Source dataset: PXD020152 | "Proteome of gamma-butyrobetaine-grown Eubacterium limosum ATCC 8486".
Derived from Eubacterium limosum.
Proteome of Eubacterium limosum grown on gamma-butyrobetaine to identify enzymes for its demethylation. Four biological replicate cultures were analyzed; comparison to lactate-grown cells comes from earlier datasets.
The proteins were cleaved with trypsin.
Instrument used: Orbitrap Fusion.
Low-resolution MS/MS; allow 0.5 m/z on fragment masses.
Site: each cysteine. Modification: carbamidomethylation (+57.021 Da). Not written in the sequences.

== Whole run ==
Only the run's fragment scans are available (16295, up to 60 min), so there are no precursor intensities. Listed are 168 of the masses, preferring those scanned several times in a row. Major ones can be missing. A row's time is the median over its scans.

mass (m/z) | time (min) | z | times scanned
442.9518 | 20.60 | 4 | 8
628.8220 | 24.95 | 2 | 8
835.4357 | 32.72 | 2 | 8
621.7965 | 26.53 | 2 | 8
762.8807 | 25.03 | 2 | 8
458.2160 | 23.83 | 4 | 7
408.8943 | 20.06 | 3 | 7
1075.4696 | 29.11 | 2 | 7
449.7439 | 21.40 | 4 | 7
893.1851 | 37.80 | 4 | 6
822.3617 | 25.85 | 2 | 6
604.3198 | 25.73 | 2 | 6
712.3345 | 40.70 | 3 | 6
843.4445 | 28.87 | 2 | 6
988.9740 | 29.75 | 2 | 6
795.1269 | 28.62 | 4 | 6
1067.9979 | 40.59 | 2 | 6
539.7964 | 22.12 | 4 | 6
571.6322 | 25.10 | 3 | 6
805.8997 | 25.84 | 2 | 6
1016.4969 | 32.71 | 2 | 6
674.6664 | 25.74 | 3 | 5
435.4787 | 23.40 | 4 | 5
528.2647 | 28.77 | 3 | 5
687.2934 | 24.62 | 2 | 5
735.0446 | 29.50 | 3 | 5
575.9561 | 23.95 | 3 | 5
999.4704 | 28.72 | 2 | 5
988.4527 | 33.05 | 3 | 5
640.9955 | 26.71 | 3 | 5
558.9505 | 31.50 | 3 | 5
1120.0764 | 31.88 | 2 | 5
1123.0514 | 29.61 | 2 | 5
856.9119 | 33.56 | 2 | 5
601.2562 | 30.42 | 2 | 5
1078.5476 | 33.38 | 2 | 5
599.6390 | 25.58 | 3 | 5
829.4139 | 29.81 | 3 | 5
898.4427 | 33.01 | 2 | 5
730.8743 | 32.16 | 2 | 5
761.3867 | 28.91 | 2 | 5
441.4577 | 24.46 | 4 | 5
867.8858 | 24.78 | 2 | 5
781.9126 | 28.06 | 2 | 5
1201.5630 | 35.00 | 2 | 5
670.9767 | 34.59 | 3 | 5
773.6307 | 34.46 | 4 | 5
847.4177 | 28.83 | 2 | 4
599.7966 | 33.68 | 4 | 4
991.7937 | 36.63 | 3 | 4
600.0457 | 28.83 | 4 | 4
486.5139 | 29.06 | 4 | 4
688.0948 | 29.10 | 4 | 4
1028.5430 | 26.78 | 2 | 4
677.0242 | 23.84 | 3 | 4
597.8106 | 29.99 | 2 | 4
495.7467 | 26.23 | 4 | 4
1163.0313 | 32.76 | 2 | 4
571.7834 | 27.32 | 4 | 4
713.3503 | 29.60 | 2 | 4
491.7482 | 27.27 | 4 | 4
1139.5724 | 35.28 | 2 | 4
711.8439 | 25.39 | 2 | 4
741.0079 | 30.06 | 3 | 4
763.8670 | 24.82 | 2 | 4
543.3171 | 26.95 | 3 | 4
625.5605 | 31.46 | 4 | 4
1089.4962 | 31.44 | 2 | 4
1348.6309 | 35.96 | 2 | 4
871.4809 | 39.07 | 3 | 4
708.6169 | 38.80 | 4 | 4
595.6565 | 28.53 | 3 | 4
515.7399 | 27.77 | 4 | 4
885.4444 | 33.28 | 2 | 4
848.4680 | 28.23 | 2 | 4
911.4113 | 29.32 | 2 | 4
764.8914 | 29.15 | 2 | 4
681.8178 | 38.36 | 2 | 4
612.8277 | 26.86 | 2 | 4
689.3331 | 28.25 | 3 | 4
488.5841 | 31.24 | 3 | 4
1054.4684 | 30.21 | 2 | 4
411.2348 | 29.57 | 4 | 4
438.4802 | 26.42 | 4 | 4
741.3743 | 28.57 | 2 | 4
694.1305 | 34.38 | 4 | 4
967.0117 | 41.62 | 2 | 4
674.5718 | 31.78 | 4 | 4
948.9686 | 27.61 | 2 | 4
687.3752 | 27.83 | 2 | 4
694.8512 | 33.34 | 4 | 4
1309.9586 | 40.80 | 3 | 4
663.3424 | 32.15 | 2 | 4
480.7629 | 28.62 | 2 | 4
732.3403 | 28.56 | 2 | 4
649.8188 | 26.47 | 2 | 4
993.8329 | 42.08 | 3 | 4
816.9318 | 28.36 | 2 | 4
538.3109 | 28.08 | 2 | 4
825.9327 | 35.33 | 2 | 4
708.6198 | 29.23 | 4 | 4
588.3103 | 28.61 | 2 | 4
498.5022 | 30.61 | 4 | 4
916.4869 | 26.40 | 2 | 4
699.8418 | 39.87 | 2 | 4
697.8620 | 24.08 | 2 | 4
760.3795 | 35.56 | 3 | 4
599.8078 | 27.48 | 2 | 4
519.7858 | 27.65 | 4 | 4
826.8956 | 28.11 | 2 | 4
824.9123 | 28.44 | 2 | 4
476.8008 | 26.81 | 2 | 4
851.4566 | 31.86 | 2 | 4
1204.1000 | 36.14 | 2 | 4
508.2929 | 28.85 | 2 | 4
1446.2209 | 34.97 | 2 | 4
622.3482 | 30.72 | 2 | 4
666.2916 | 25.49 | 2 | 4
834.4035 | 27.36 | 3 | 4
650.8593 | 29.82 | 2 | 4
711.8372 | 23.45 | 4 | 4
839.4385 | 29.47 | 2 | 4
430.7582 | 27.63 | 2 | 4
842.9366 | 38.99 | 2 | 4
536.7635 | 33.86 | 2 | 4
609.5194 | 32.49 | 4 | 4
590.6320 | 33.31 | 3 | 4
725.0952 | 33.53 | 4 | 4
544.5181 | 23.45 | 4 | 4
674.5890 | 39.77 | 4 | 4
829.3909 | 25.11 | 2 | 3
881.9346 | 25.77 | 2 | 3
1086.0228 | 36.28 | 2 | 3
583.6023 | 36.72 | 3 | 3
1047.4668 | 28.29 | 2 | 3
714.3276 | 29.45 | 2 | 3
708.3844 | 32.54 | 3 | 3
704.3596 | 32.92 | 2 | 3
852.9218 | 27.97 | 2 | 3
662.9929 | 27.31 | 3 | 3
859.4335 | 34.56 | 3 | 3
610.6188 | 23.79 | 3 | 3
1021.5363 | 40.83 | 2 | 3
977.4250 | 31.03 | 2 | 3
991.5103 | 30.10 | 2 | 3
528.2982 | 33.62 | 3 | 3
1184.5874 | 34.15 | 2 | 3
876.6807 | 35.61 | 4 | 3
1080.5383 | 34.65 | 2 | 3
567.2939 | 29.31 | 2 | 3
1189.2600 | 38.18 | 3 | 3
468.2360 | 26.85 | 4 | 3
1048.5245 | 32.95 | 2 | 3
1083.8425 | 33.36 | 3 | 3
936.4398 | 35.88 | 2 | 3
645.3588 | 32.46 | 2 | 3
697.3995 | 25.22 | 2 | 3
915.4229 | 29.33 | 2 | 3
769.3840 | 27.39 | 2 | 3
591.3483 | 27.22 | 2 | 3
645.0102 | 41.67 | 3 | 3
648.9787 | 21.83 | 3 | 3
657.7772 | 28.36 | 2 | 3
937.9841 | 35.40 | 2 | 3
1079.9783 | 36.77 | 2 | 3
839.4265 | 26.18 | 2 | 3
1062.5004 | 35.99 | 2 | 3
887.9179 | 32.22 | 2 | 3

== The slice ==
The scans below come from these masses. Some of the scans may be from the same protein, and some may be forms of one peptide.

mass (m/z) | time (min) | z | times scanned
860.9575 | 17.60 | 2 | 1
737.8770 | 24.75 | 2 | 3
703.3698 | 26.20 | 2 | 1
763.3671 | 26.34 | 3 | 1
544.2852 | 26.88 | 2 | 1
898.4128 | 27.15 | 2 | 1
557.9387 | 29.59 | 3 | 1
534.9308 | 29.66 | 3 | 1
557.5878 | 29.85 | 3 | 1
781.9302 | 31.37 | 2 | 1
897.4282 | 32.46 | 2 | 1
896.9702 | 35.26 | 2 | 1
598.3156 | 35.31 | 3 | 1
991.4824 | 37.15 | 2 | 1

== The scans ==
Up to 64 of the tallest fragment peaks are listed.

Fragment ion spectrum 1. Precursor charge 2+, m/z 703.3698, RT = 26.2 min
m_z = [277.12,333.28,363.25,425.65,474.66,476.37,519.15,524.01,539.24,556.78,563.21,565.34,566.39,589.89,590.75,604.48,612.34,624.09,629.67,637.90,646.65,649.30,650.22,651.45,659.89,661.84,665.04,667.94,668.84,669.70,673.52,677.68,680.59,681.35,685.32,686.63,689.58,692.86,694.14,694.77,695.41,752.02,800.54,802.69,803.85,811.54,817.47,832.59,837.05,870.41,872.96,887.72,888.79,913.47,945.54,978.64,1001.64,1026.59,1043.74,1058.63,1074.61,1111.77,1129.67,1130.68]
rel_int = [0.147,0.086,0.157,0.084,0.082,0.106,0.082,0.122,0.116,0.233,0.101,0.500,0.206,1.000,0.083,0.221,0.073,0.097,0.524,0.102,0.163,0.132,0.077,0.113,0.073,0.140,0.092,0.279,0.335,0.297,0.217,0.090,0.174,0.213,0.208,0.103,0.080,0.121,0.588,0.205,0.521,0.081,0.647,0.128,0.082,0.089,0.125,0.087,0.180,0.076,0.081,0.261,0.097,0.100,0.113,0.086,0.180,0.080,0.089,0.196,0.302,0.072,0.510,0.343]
Assigned peaks: y3 = 363.25 | y4 = 476.37 | y5 = 604.48 | y7 = 800.54 | y9 = 1001.64 | y10 = 1058.63 | y11 = 1129.67 | y11^2+ = 565.34 | b2 = 277.12 | b10 = 1043.74 | y8-NH3 = 870.41 | y11-H2O = 1111.77 | b7-H2O = 685.32 | b9-NH3 = 913.47 | b10-NH3 = 1026.59 | prec-H2O^2+ = 694.14 | y11 13C = 1130.68
Rank 1: LYAGNSPVQLTDK, probability 0.99
From: Transcription termination factor Rho (rho, A0AAC9QTK4)

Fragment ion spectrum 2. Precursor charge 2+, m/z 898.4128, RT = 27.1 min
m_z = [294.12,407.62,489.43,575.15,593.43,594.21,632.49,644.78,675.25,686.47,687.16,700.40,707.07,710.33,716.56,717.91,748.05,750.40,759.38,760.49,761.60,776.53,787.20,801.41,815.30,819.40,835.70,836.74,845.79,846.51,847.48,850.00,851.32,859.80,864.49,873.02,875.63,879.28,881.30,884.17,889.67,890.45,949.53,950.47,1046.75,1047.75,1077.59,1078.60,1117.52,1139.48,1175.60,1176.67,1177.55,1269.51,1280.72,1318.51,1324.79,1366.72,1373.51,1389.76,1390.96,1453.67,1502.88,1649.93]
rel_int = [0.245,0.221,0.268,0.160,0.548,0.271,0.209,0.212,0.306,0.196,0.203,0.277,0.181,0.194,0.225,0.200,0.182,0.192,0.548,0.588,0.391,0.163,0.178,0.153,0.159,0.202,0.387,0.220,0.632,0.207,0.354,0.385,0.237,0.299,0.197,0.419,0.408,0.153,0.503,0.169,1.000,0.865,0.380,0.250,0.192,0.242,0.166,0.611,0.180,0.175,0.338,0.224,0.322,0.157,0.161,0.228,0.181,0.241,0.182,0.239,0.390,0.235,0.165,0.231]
Assigned peaks: nothing assigned
Rank 1: no peptide assigned

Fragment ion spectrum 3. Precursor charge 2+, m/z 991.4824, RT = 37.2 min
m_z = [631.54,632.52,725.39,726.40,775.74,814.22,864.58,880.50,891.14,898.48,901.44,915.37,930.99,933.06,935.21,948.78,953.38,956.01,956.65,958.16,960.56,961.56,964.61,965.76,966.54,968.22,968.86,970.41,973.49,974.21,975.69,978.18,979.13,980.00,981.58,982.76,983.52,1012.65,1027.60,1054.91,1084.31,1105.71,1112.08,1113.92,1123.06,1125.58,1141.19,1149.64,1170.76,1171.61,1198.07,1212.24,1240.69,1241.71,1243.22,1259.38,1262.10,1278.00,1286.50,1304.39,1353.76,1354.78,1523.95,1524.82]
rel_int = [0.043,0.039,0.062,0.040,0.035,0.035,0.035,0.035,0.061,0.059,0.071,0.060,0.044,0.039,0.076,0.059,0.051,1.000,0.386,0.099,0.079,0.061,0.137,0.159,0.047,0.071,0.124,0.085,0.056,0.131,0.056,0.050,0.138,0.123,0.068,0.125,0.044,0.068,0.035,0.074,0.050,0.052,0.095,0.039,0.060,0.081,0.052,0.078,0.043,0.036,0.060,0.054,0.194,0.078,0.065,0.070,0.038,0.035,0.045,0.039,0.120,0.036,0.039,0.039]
Assigned peaks: y8 = 898.48 | y9 = 1012.65 | y10 = 1125.58 | y11 = 1240.69 | y12 = 1353.76 | y14 = 1523.95 | b9 = 970.41 | y8-H2O = 880.50 | b7-NH3 = 725.39 | prec-H2O^2+ = 982.76 | y11 13C = 1241.71 | y12 13C = 1354.78 | y14 13C = 1524.82
Rank 1: NSQEGILDLNSDGFGFLR, probability 0.90
From: Transcription termination factor Rho (rho, A0AAC9QTK4)

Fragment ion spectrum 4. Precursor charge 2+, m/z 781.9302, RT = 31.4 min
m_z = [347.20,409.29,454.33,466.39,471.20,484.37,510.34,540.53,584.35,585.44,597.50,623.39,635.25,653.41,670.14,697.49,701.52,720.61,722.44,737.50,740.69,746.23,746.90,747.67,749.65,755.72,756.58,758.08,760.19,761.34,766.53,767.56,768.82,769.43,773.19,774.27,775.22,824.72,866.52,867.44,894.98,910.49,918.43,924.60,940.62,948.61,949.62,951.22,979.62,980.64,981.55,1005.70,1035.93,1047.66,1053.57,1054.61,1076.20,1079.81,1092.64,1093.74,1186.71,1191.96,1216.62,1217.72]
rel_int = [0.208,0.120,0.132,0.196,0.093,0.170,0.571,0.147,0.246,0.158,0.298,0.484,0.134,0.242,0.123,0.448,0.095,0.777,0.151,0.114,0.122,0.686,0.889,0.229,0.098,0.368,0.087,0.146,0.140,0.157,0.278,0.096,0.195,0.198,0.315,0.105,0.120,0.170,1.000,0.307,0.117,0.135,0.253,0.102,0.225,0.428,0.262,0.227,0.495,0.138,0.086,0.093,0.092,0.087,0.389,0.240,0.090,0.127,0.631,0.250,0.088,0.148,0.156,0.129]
Assigned peaks: y3 = 347.20 | y4 = 510.34 | y5 = 623.39 | y6 = 722.44 | y8 = 866.52 | y9 = 979.62 | y10 = 1092.64 | y14^2+ = 746.90 | b5 = 471.20 | b6 = 584.35 | b7 = 697.49 | b10 = 940.62 | b11 = 1053.57 | b12 = 1216.62 | b5-NH3 = 454.33 | b8-H2O = 766.53 | prec-H2O^2+ = 773.19 | b8-H2O 13C = 767.56 | y8 13C = 867.44 | y9 13C = 980.64 | b11 13C = 1054.61 | y10 13C = 1093.74 | b12 13C = 1217.72
Rank 1: AGDQVLISGVIYTAR, probability 0.99
From: Fe-S-containing hydro-lyase (B2M23_15605, A0AAC9QW79)

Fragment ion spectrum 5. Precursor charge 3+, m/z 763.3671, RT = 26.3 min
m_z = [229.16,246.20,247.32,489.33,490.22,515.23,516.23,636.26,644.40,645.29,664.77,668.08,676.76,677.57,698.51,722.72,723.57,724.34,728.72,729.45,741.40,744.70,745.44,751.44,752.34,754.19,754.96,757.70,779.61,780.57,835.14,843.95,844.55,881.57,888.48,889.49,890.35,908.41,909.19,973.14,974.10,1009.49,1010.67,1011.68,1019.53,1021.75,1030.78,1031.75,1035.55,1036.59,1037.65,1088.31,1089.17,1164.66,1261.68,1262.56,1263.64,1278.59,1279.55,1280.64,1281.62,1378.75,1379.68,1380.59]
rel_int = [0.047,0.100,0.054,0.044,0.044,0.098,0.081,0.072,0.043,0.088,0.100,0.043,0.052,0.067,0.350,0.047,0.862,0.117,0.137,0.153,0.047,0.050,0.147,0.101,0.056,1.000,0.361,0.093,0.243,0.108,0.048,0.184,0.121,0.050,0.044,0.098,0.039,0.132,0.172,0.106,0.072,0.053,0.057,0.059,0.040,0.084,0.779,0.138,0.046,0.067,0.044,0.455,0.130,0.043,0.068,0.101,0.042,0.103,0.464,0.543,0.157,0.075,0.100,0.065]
Assigned peaks: y11^2+ = 664.77 | y12^2+ = 728.72 | y13^2+ = 779.61 | y14^2+ = 843.95 | y15^2+ = 908.41 | y16^2+ = 973.14 | y17^2+ = 1030.78 | y18^2+ = 1088.31 | b2 = 229.16 | y17-H2O^2+ = 1021.75 | y6-H2O or b13-H2O^2+ = 751.44 | prec-H2O^3+ = 757.70
Rank 1: IDDEEETETETQVVERPLR, probability 0.90
From: 5-bromo-4-chloroindolyl phosphate hydrolysis protein (B2M23_10600, A0AAC9QYV4)

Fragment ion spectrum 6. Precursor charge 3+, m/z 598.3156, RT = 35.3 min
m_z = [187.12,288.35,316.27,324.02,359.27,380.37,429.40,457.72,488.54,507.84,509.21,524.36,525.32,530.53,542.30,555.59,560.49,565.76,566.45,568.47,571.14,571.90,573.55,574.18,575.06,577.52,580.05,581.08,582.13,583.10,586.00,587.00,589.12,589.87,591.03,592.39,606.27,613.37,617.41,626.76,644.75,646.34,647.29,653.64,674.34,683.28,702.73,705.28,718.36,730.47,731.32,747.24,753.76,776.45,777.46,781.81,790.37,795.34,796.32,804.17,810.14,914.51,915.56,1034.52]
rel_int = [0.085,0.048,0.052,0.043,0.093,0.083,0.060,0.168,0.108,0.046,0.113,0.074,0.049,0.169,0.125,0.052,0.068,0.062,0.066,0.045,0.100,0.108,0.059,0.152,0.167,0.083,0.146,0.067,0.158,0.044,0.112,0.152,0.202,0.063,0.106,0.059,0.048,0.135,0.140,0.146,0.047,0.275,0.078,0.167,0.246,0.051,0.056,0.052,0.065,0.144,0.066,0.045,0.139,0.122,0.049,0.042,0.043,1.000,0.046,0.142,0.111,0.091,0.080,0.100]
Assigned peaks: y3 = 359.27 | y6 = 646.34 | y7^2+ = 380.37 | y10^2+ = 591.03 | y11^2+ = 626.76 | y14^2+ = 804.17 | b2 = 187.12 | b3 = 316.27 | b5 = 542.30 | b6 = 613.37 | b7 = 776.45 | b9 = 1034.52 | b10^2+ = 574.18 | b12^2+ = 653.64 | b15^2+ = 810.14 | y11-H2O^2+ = 617.41 | y13-H2O^2+ = 730.47 | b5-H2O = 524.36 | y14-H2O^2+ or y14-NH3^2+ = 795.34 | y6 13C = 647.29 | b7 13C = 777.46
Rank 1: SVEILAYEELGTEALR, probability 0.99
From: Fe-S-containing hydro-lyase (B2M23_15605, A0AAC9QW79)

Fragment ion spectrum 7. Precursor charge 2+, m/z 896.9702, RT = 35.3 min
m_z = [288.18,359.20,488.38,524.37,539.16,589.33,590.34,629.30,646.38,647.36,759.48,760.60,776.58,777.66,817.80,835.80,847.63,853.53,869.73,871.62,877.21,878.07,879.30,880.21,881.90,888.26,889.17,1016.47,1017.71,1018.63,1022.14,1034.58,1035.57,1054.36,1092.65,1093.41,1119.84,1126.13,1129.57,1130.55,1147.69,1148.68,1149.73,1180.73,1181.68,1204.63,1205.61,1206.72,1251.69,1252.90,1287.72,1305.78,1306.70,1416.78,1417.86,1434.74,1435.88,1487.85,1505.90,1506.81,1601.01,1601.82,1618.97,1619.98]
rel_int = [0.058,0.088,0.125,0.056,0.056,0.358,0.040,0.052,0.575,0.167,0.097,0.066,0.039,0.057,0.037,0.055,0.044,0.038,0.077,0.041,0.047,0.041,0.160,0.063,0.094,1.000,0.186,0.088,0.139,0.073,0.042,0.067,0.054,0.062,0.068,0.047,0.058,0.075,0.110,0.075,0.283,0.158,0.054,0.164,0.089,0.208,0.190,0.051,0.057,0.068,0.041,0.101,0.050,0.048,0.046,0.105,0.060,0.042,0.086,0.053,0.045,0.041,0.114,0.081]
The same neutral mass as scan 6, at another charge and at about the same time. The peaks in common include that scan's b7, b9, y3 and y6.
Assigned peaks: y3 = 359.20 | y4 = 488.38 | y5 = 589.33 | y6 = 646.38 | y7 = 759.48 | y9 = 1017.71 | y10 = 1180.73 | y11 = 1251.69 | y15^2+ = 853.53 | b7 = 776.58 | b9 = 1034.58 | b10 = 1147.69 | b11 = 1204.63 | b12 = 1305.78 | b13 = 1434.74 | b14 = 1505.90 | b15 = 1618.97 | y6-NH3 = 629.30 | y8-NH3 = 871.62 | b5-H2O = 524.37 | b9-H2O = 1016.47 | b10-H2O = 1129.57 | b12-H2O = 1287.72 | b13-H2O = 1416.78 | b14-H2O = 1487.85 | b15-H2O = 1601.01 | prec-H2O^2+ = 888.26 | y5 13C = 590.34 | y6 13C = 647.36 | y9 13C = 1018.63 | b9 13C = 1035.57 | b10-H2O 13C = 1130.55 | b10 13C = 1148.68 | y10 13C = 1181.68 | b11 13C = 1205.61 | b12 13C = 1306.70 | b13-H2O 13C = 1417.86 | b13 13C = 1435.88 | b14 13C = 1506.81 | b15-H2O 13C = 1601.82 | b15 13C = 1619.98
Rank 1: SVEILAYEELGTEALR, probability 0.99
From: Fe-S-containing hydro-lyase (B2M23_15605, A0AAC9QW79)

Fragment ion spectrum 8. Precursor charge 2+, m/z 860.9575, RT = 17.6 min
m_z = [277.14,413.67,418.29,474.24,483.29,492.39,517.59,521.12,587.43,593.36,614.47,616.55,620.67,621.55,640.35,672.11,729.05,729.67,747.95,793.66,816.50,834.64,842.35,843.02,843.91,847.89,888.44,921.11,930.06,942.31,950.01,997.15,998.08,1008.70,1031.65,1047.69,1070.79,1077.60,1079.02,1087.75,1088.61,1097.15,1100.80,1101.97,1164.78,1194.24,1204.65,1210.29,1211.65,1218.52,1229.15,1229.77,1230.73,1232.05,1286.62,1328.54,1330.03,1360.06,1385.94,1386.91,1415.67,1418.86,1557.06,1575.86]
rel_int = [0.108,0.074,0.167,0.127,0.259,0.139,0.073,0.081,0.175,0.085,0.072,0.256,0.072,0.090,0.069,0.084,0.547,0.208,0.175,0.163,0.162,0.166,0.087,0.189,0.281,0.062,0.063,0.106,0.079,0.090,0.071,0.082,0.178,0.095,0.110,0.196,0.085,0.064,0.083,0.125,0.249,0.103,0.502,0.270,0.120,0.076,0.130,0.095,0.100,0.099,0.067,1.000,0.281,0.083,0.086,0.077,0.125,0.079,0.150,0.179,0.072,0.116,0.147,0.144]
Assigned peaks: y4 = 418.29 | y5 = 517.59 | y6 = 616.55 | y8 = 816.50 | y11 = 1100.80 | y12 = 1229.77 | y14 = 1385.94 | y15^2+ = 729.05 | b5 = 492.39 | b6 = 621.55 | b12 = 1204.65 | b5-H2O = 474.24 | b9-NH3 = 888.44 | b11-H2O = 1087.75 | b11-NH3 = 1088.61 | b14-NH3 = 1415.67 | a6 = 593.36 | a11 = 1077.60 | y11 13C = 1101.97 | y12 13C = 1230.73
Rank 1: TYAGVEGNLTVVVEAAK, probability 0.99
From: Large ribosomal subunit protein bL9 (rplI, A0AAC9QS73)

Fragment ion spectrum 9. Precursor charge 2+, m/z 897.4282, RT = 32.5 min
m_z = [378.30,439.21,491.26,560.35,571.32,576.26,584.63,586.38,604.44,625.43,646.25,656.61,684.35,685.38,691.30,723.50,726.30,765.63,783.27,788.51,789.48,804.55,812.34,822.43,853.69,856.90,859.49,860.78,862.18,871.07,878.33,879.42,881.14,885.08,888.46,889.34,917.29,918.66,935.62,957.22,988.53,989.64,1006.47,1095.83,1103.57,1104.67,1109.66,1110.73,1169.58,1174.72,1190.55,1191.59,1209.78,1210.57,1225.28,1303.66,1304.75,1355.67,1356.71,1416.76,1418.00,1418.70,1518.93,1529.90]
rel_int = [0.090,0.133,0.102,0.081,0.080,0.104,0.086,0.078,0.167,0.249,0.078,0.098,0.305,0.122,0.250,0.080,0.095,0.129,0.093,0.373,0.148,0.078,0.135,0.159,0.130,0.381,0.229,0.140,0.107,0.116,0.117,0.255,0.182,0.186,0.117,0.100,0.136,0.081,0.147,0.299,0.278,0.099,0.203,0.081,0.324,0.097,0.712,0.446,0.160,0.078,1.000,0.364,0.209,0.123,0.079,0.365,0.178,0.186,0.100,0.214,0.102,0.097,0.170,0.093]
Assigned peaks: y3 = 439.21 | y5 = 625.43 | y6 = 788.51 | y7 = 859.49 | y8 = 988.53 | y9 = 1103.57 | y10 = 1190.55 | y11 = 1303.66 | y12 = 1416.76 | y13 = 1529.90 | y13^2+ = 765.63 | b3 = 378.30 | b4 = 491.26 | b5 = 604.44 | b8 = 935.62 | b9 = 1006.47 | b10 = 1169.58 | b12 = 1355.67 | b13 = 1518.93 | b5-H2O = 586.38 | prec-H2O^2+ = 888.46 | y6 13C = 789.48 | y8 13C = 989.64 | y9 13C = 1104.67 | y10 13C = 1191.59 | y11 13C = 1304.75 | b12 13C = 1356.71
Rank 1: TYLLLSDEAYDAYEK, probability 0.99
From: 5-bromo-4-chloroindolyl phosphate hydrolysis protein (B2M23_10600, A0AAC9QYV4)

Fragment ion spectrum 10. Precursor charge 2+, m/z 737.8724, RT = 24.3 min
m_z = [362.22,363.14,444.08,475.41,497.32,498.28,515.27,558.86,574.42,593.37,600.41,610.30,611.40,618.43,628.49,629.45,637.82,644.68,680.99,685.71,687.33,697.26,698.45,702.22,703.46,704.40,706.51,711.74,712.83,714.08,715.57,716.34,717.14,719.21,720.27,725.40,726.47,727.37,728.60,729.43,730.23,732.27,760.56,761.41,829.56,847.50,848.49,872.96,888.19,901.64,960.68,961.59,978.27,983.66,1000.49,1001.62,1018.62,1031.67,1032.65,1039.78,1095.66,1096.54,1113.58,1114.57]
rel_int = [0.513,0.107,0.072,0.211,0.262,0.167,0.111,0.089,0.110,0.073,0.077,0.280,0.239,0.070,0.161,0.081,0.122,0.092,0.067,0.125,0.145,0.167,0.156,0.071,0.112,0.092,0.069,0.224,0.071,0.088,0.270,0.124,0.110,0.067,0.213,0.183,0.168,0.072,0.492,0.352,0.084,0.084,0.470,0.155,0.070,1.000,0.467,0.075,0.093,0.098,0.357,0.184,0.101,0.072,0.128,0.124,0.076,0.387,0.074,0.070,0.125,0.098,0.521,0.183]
Assigned peaks: y3 = 362.22 | y4 = 475.41 | y5 = 574.42 | y6 = 703.46 | y7 = 760.56 | y8 = 847.50 | y9 = 960.68 | y10 = 1031.67 | b5 = 515.27 | b6 = 628.49 | b7 = 715.57 | b9 = 901.64 | b10 = 1000.49 | b11 = 1113.58 | y8-H2O = 829.56 | b5-H2O = 497.32 | b6-H2O = 610.30 | b10-NH3 = 983.66 | b11-H2O = 1095.66 | a6 = 600.41 | prec-H2O^2+ = 728.60 | y3 13C = 363.14 | b6 13C = 629.45 | y7 13C = 761.41 | y8 13C = 848.49 | y9 13C = 961.59 | y10 13C = 1032.65 | b11-H2O 13C = 1096.54 | b11 13C = 1114.57
Rank 1: EANEAISGEVISQK, probability 0.99
From: 5-bromo-4-chloroindolyl phosphate hydrolysis protein (B2M23_10600, A0AAC9QYV4)

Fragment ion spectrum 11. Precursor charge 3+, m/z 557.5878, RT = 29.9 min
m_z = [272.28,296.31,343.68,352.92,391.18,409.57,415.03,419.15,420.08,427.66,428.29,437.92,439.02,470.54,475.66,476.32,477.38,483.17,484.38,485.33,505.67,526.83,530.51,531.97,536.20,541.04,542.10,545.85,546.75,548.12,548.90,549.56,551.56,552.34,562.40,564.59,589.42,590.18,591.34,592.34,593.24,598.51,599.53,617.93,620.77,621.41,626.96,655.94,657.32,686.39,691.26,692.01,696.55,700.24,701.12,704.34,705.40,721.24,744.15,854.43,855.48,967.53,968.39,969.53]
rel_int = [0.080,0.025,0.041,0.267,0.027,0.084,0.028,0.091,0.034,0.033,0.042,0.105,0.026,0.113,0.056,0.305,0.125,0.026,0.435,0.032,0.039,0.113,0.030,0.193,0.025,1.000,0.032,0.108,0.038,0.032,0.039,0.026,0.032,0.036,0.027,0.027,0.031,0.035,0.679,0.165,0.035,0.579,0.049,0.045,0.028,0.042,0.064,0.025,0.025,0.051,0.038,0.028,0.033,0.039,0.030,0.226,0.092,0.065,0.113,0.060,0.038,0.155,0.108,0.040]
Assigned peaks: nothing assigned
Rank 1: no confident match

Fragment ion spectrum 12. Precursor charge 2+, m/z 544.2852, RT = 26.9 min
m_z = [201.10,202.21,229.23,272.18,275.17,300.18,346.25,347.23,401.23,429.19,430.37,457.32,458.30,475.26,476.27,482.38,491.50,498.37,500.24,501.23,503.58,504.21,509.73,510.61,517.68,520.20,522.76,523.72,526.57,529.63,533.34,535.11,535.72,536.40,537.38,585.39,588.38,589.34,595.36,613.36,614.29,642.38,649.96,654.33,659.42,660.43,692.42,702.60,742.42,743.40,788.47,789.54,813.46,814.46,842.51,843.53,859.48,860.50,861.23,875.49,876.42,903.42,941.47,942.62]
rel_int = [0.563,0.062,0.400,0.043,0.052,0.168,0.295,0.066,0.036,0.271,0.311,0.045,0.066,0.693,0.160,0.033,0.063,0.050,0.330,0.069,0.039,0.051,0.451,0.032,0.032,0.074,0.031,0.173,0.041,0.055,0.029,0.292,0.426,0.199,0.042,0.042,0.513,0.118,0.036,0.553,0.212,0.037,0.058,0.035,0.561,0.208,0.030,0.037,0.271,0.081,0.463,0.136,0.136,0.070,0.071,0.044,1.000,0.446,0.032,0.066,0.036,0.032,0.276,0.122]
Assigned peaks: y2 = 275.17 | y3 = 346.25 | y4 = 475.26 | y5 = 588.38 | y6 = 659.42 | y7 = 788.47 | y8 = 859.48 | y8^2+ = 430.37 | b2 = 229.23 | b3 = 300.18 | b4 = 429.19 | b5 = 500.24 | b6 = 613.36 | b7 = 742.42 | b8 = 813.46 | b9 = 941.47 | y4-H2O = 457.32 | y4-NH3 = 458.30 | y6-NH3 = 642.38 | y8-NH3 = 842.51 | b6-H2O = 595.36 | a2 = 201.10 | a3 = 272.18 | a4 = 401.23 | a6 = 585.39 | prec-H2O^2+ = 535.72 | y4 13C = 476.27 | b5 13C = 501.23 | y5 13C = 589.34 | b6 13C = 614.29 | y6 13C = 660.43 | b7 13C = 743.40 | y7 13C = 789.54 | b8 13C = 814.46 | y8-NH3 13C = 843.53 | y8 13C = 860.50 | b9 13C = 942.62
Rank 1: DIAEALEAQK, probability 0.99
From: Large ribosomal subunit protein bL9 (rplI, A0AAC9QS73)

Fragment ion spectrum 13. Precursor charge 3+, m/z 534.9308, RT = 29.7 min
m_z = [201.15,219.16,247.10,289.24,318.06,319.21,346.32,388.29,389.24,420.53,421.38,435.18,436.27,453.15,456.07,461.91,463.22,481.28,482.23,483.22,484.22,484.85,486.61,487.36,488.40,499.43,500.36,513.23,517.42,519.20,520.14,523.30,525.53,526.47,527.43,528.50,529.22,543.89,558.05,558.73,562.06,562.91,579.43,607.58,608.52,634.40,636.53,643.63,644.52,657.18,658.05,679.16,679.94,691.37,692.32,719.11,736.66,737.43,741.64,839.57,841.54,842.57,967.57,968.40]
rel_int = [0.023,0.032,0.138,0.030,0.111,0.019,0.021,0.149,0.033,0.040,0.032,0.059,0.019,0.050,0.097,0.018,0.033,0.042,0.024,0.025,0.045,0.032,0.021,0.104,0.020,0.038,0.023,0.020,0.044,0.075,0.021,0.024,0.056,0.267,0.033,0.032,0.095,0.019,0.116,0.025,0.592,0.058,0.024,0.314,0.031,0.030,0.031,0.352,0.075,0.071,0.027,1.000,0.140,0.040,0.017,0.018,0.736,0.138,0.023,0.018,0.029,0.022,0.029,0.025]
Assigned peaks: y9^2+ = 526.47 | y10^2+ = 562.06 | y11^2+ = 643.63 | y12^2+ = 679.16 | y13^2+ = 736.66 | b2 = 247.10 | b3 = 318.06 | b4 = 481.28 | b4-H2O = 463.22 | a2 = 219.16 | prec-H2O^3+ = 529.22
Rank 1: MDAYAPVLMEHGLR, probability 0.99
From: Fe-S-containing hydro-lyase (B2M23_15605, A0AAC9QW79)

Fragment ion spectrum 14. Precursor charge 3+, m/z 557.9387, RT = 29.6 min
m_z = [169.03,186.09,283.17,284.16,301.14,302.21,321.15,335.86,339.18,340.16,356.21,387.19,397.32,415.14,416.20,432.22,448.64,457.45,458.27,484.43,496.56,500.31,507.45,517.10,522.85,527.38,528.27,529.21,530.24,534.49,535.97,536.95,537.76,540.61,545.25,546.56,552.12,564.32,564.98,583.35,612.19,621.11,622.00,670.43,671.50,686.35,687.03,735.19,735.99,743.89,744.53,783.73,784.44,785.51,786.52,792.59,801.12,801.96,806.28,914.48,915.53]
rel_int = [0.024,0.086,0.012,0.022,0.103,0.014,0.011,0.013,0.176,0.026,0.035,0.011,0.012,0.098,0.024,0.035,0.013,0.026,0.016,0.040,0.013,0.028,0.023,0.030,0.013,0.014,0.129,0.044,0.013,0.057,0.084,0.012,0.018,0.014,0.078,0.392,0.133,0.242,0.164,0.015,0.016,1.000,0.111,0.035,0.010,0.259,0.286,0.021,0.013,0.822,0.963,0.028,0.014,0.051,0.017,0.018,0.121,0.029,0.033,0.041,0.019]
Assigned peaks: y4 = 484.43 | y6 = 670.43 | y7 = 785.51 | y8 = 914.48 | y9^2+ = 507.45 | y10^2+ = 535.97 | y11^2+ = 564.32 | y12^2+ = 621.11 | y13^2+ = 686.35 | y14^2+ = 743.89 | y15^2+ = 801.12 | b2 = 186.09 | b3 = 301.14 | b4 = 432.22 | b5 = 545.25 | b2-NH3 = 169.03 | b3-NH3 = 284.16 | b4-NH3 = 415.14 | b5-NH3 = 528.27 | prec-H2O^3+ = 552.12 | b4-NH3 13C = 416.20 | b5-NH3 13C = 529.21 | y6 13C = 671.50 | y7 13C = 786.52 | y8 13C = 915.53
Rank 1: ANDMLGGVEDSVSHLK, probability 0.99
From: DUF948 domain-containing protein (B2M23_11740, A0AAC9W3E0)

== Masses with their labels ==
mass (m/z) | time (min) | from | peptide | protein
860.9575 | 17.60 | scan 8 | TYAGVEGNLTVVVEAAK | rplI
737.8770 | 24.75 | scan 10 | EANEAISGEVISQK | 5-bromo-4-chloroindolyl phosphate hydrolysis protein (A0AAC9QYV4)
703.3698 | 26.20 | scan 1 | LYAGNSPVQLTDK | rho
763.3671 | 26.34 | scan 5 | IDDEEETETETQVVERPLR | 5-bromo-4-chloroindolyl phosphate hydrolysis protein (A0AAC9QYV4)
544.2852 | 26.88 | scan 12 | DIAEALEAQK | rplI
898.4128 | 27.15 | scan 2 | unassigned | -
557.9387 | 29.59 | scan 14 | ANDMLGGVEDSVSHLK | DUF948 domain-containing protein (A0AAC9W3E0)
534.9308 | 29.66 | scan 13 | MDAYAPVLMEHGLR | Fe-S-containing hydro-lyase (A0AAC9QW79)
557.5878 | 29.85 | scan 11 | unassigned | -
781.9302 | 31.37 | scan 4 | AGDQVLISGVIYTAR | Fe-S-containing hydro-lyase (A0AAC9QW79)
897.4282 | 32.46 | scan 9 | TYLLLSDEAYDAYEK | 5-bromo-4-chloroindolyl phosphate hydrolysis protein (A0AAC9QYV4)
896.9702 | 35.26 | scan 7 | SVEILAYEELGTEALR | Fe-S-containing hydro-lyase (A0AAC9QW79)
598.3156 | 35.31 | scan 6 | SVEILAYEELGTEALR | Fe-S-containing hydro-lyase (A0AAC9QW79)
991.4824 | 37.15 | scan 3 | NSQEGILDLNSDGFGFLR | rho

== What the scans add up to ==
- Scans 1 and 3: 2 peptides of Transcription termination factor Rho (rho, A0AAC9QTK4). These scans cover residues 249-266 and 581-593 of its 617 residues.
- Scans 4, 6, 7 and 13: 3 peptides of Fe-S-containing hydro-lyase (B2M23_15605, A0AAC9QW79). These scans cover residues 20-34, 85-98 and 138-153 of its 187 residues.
- Scans 5, 9 and 10: 3 peptides of 5-bromo-4-chloroindolyl phosphate hydrolysis protein (B2M23_10600, A0AAC9QYV4). These scans cover residues 66-84, 214-228 and 279-292 of its 407 residues.
- Scans 8 and 12: 2 peptides of Large ribosomal subunit protein bL9 (rplI, A0AAC9QS73). These scans cover residues 97-106 and 133-149 of its 149 residues.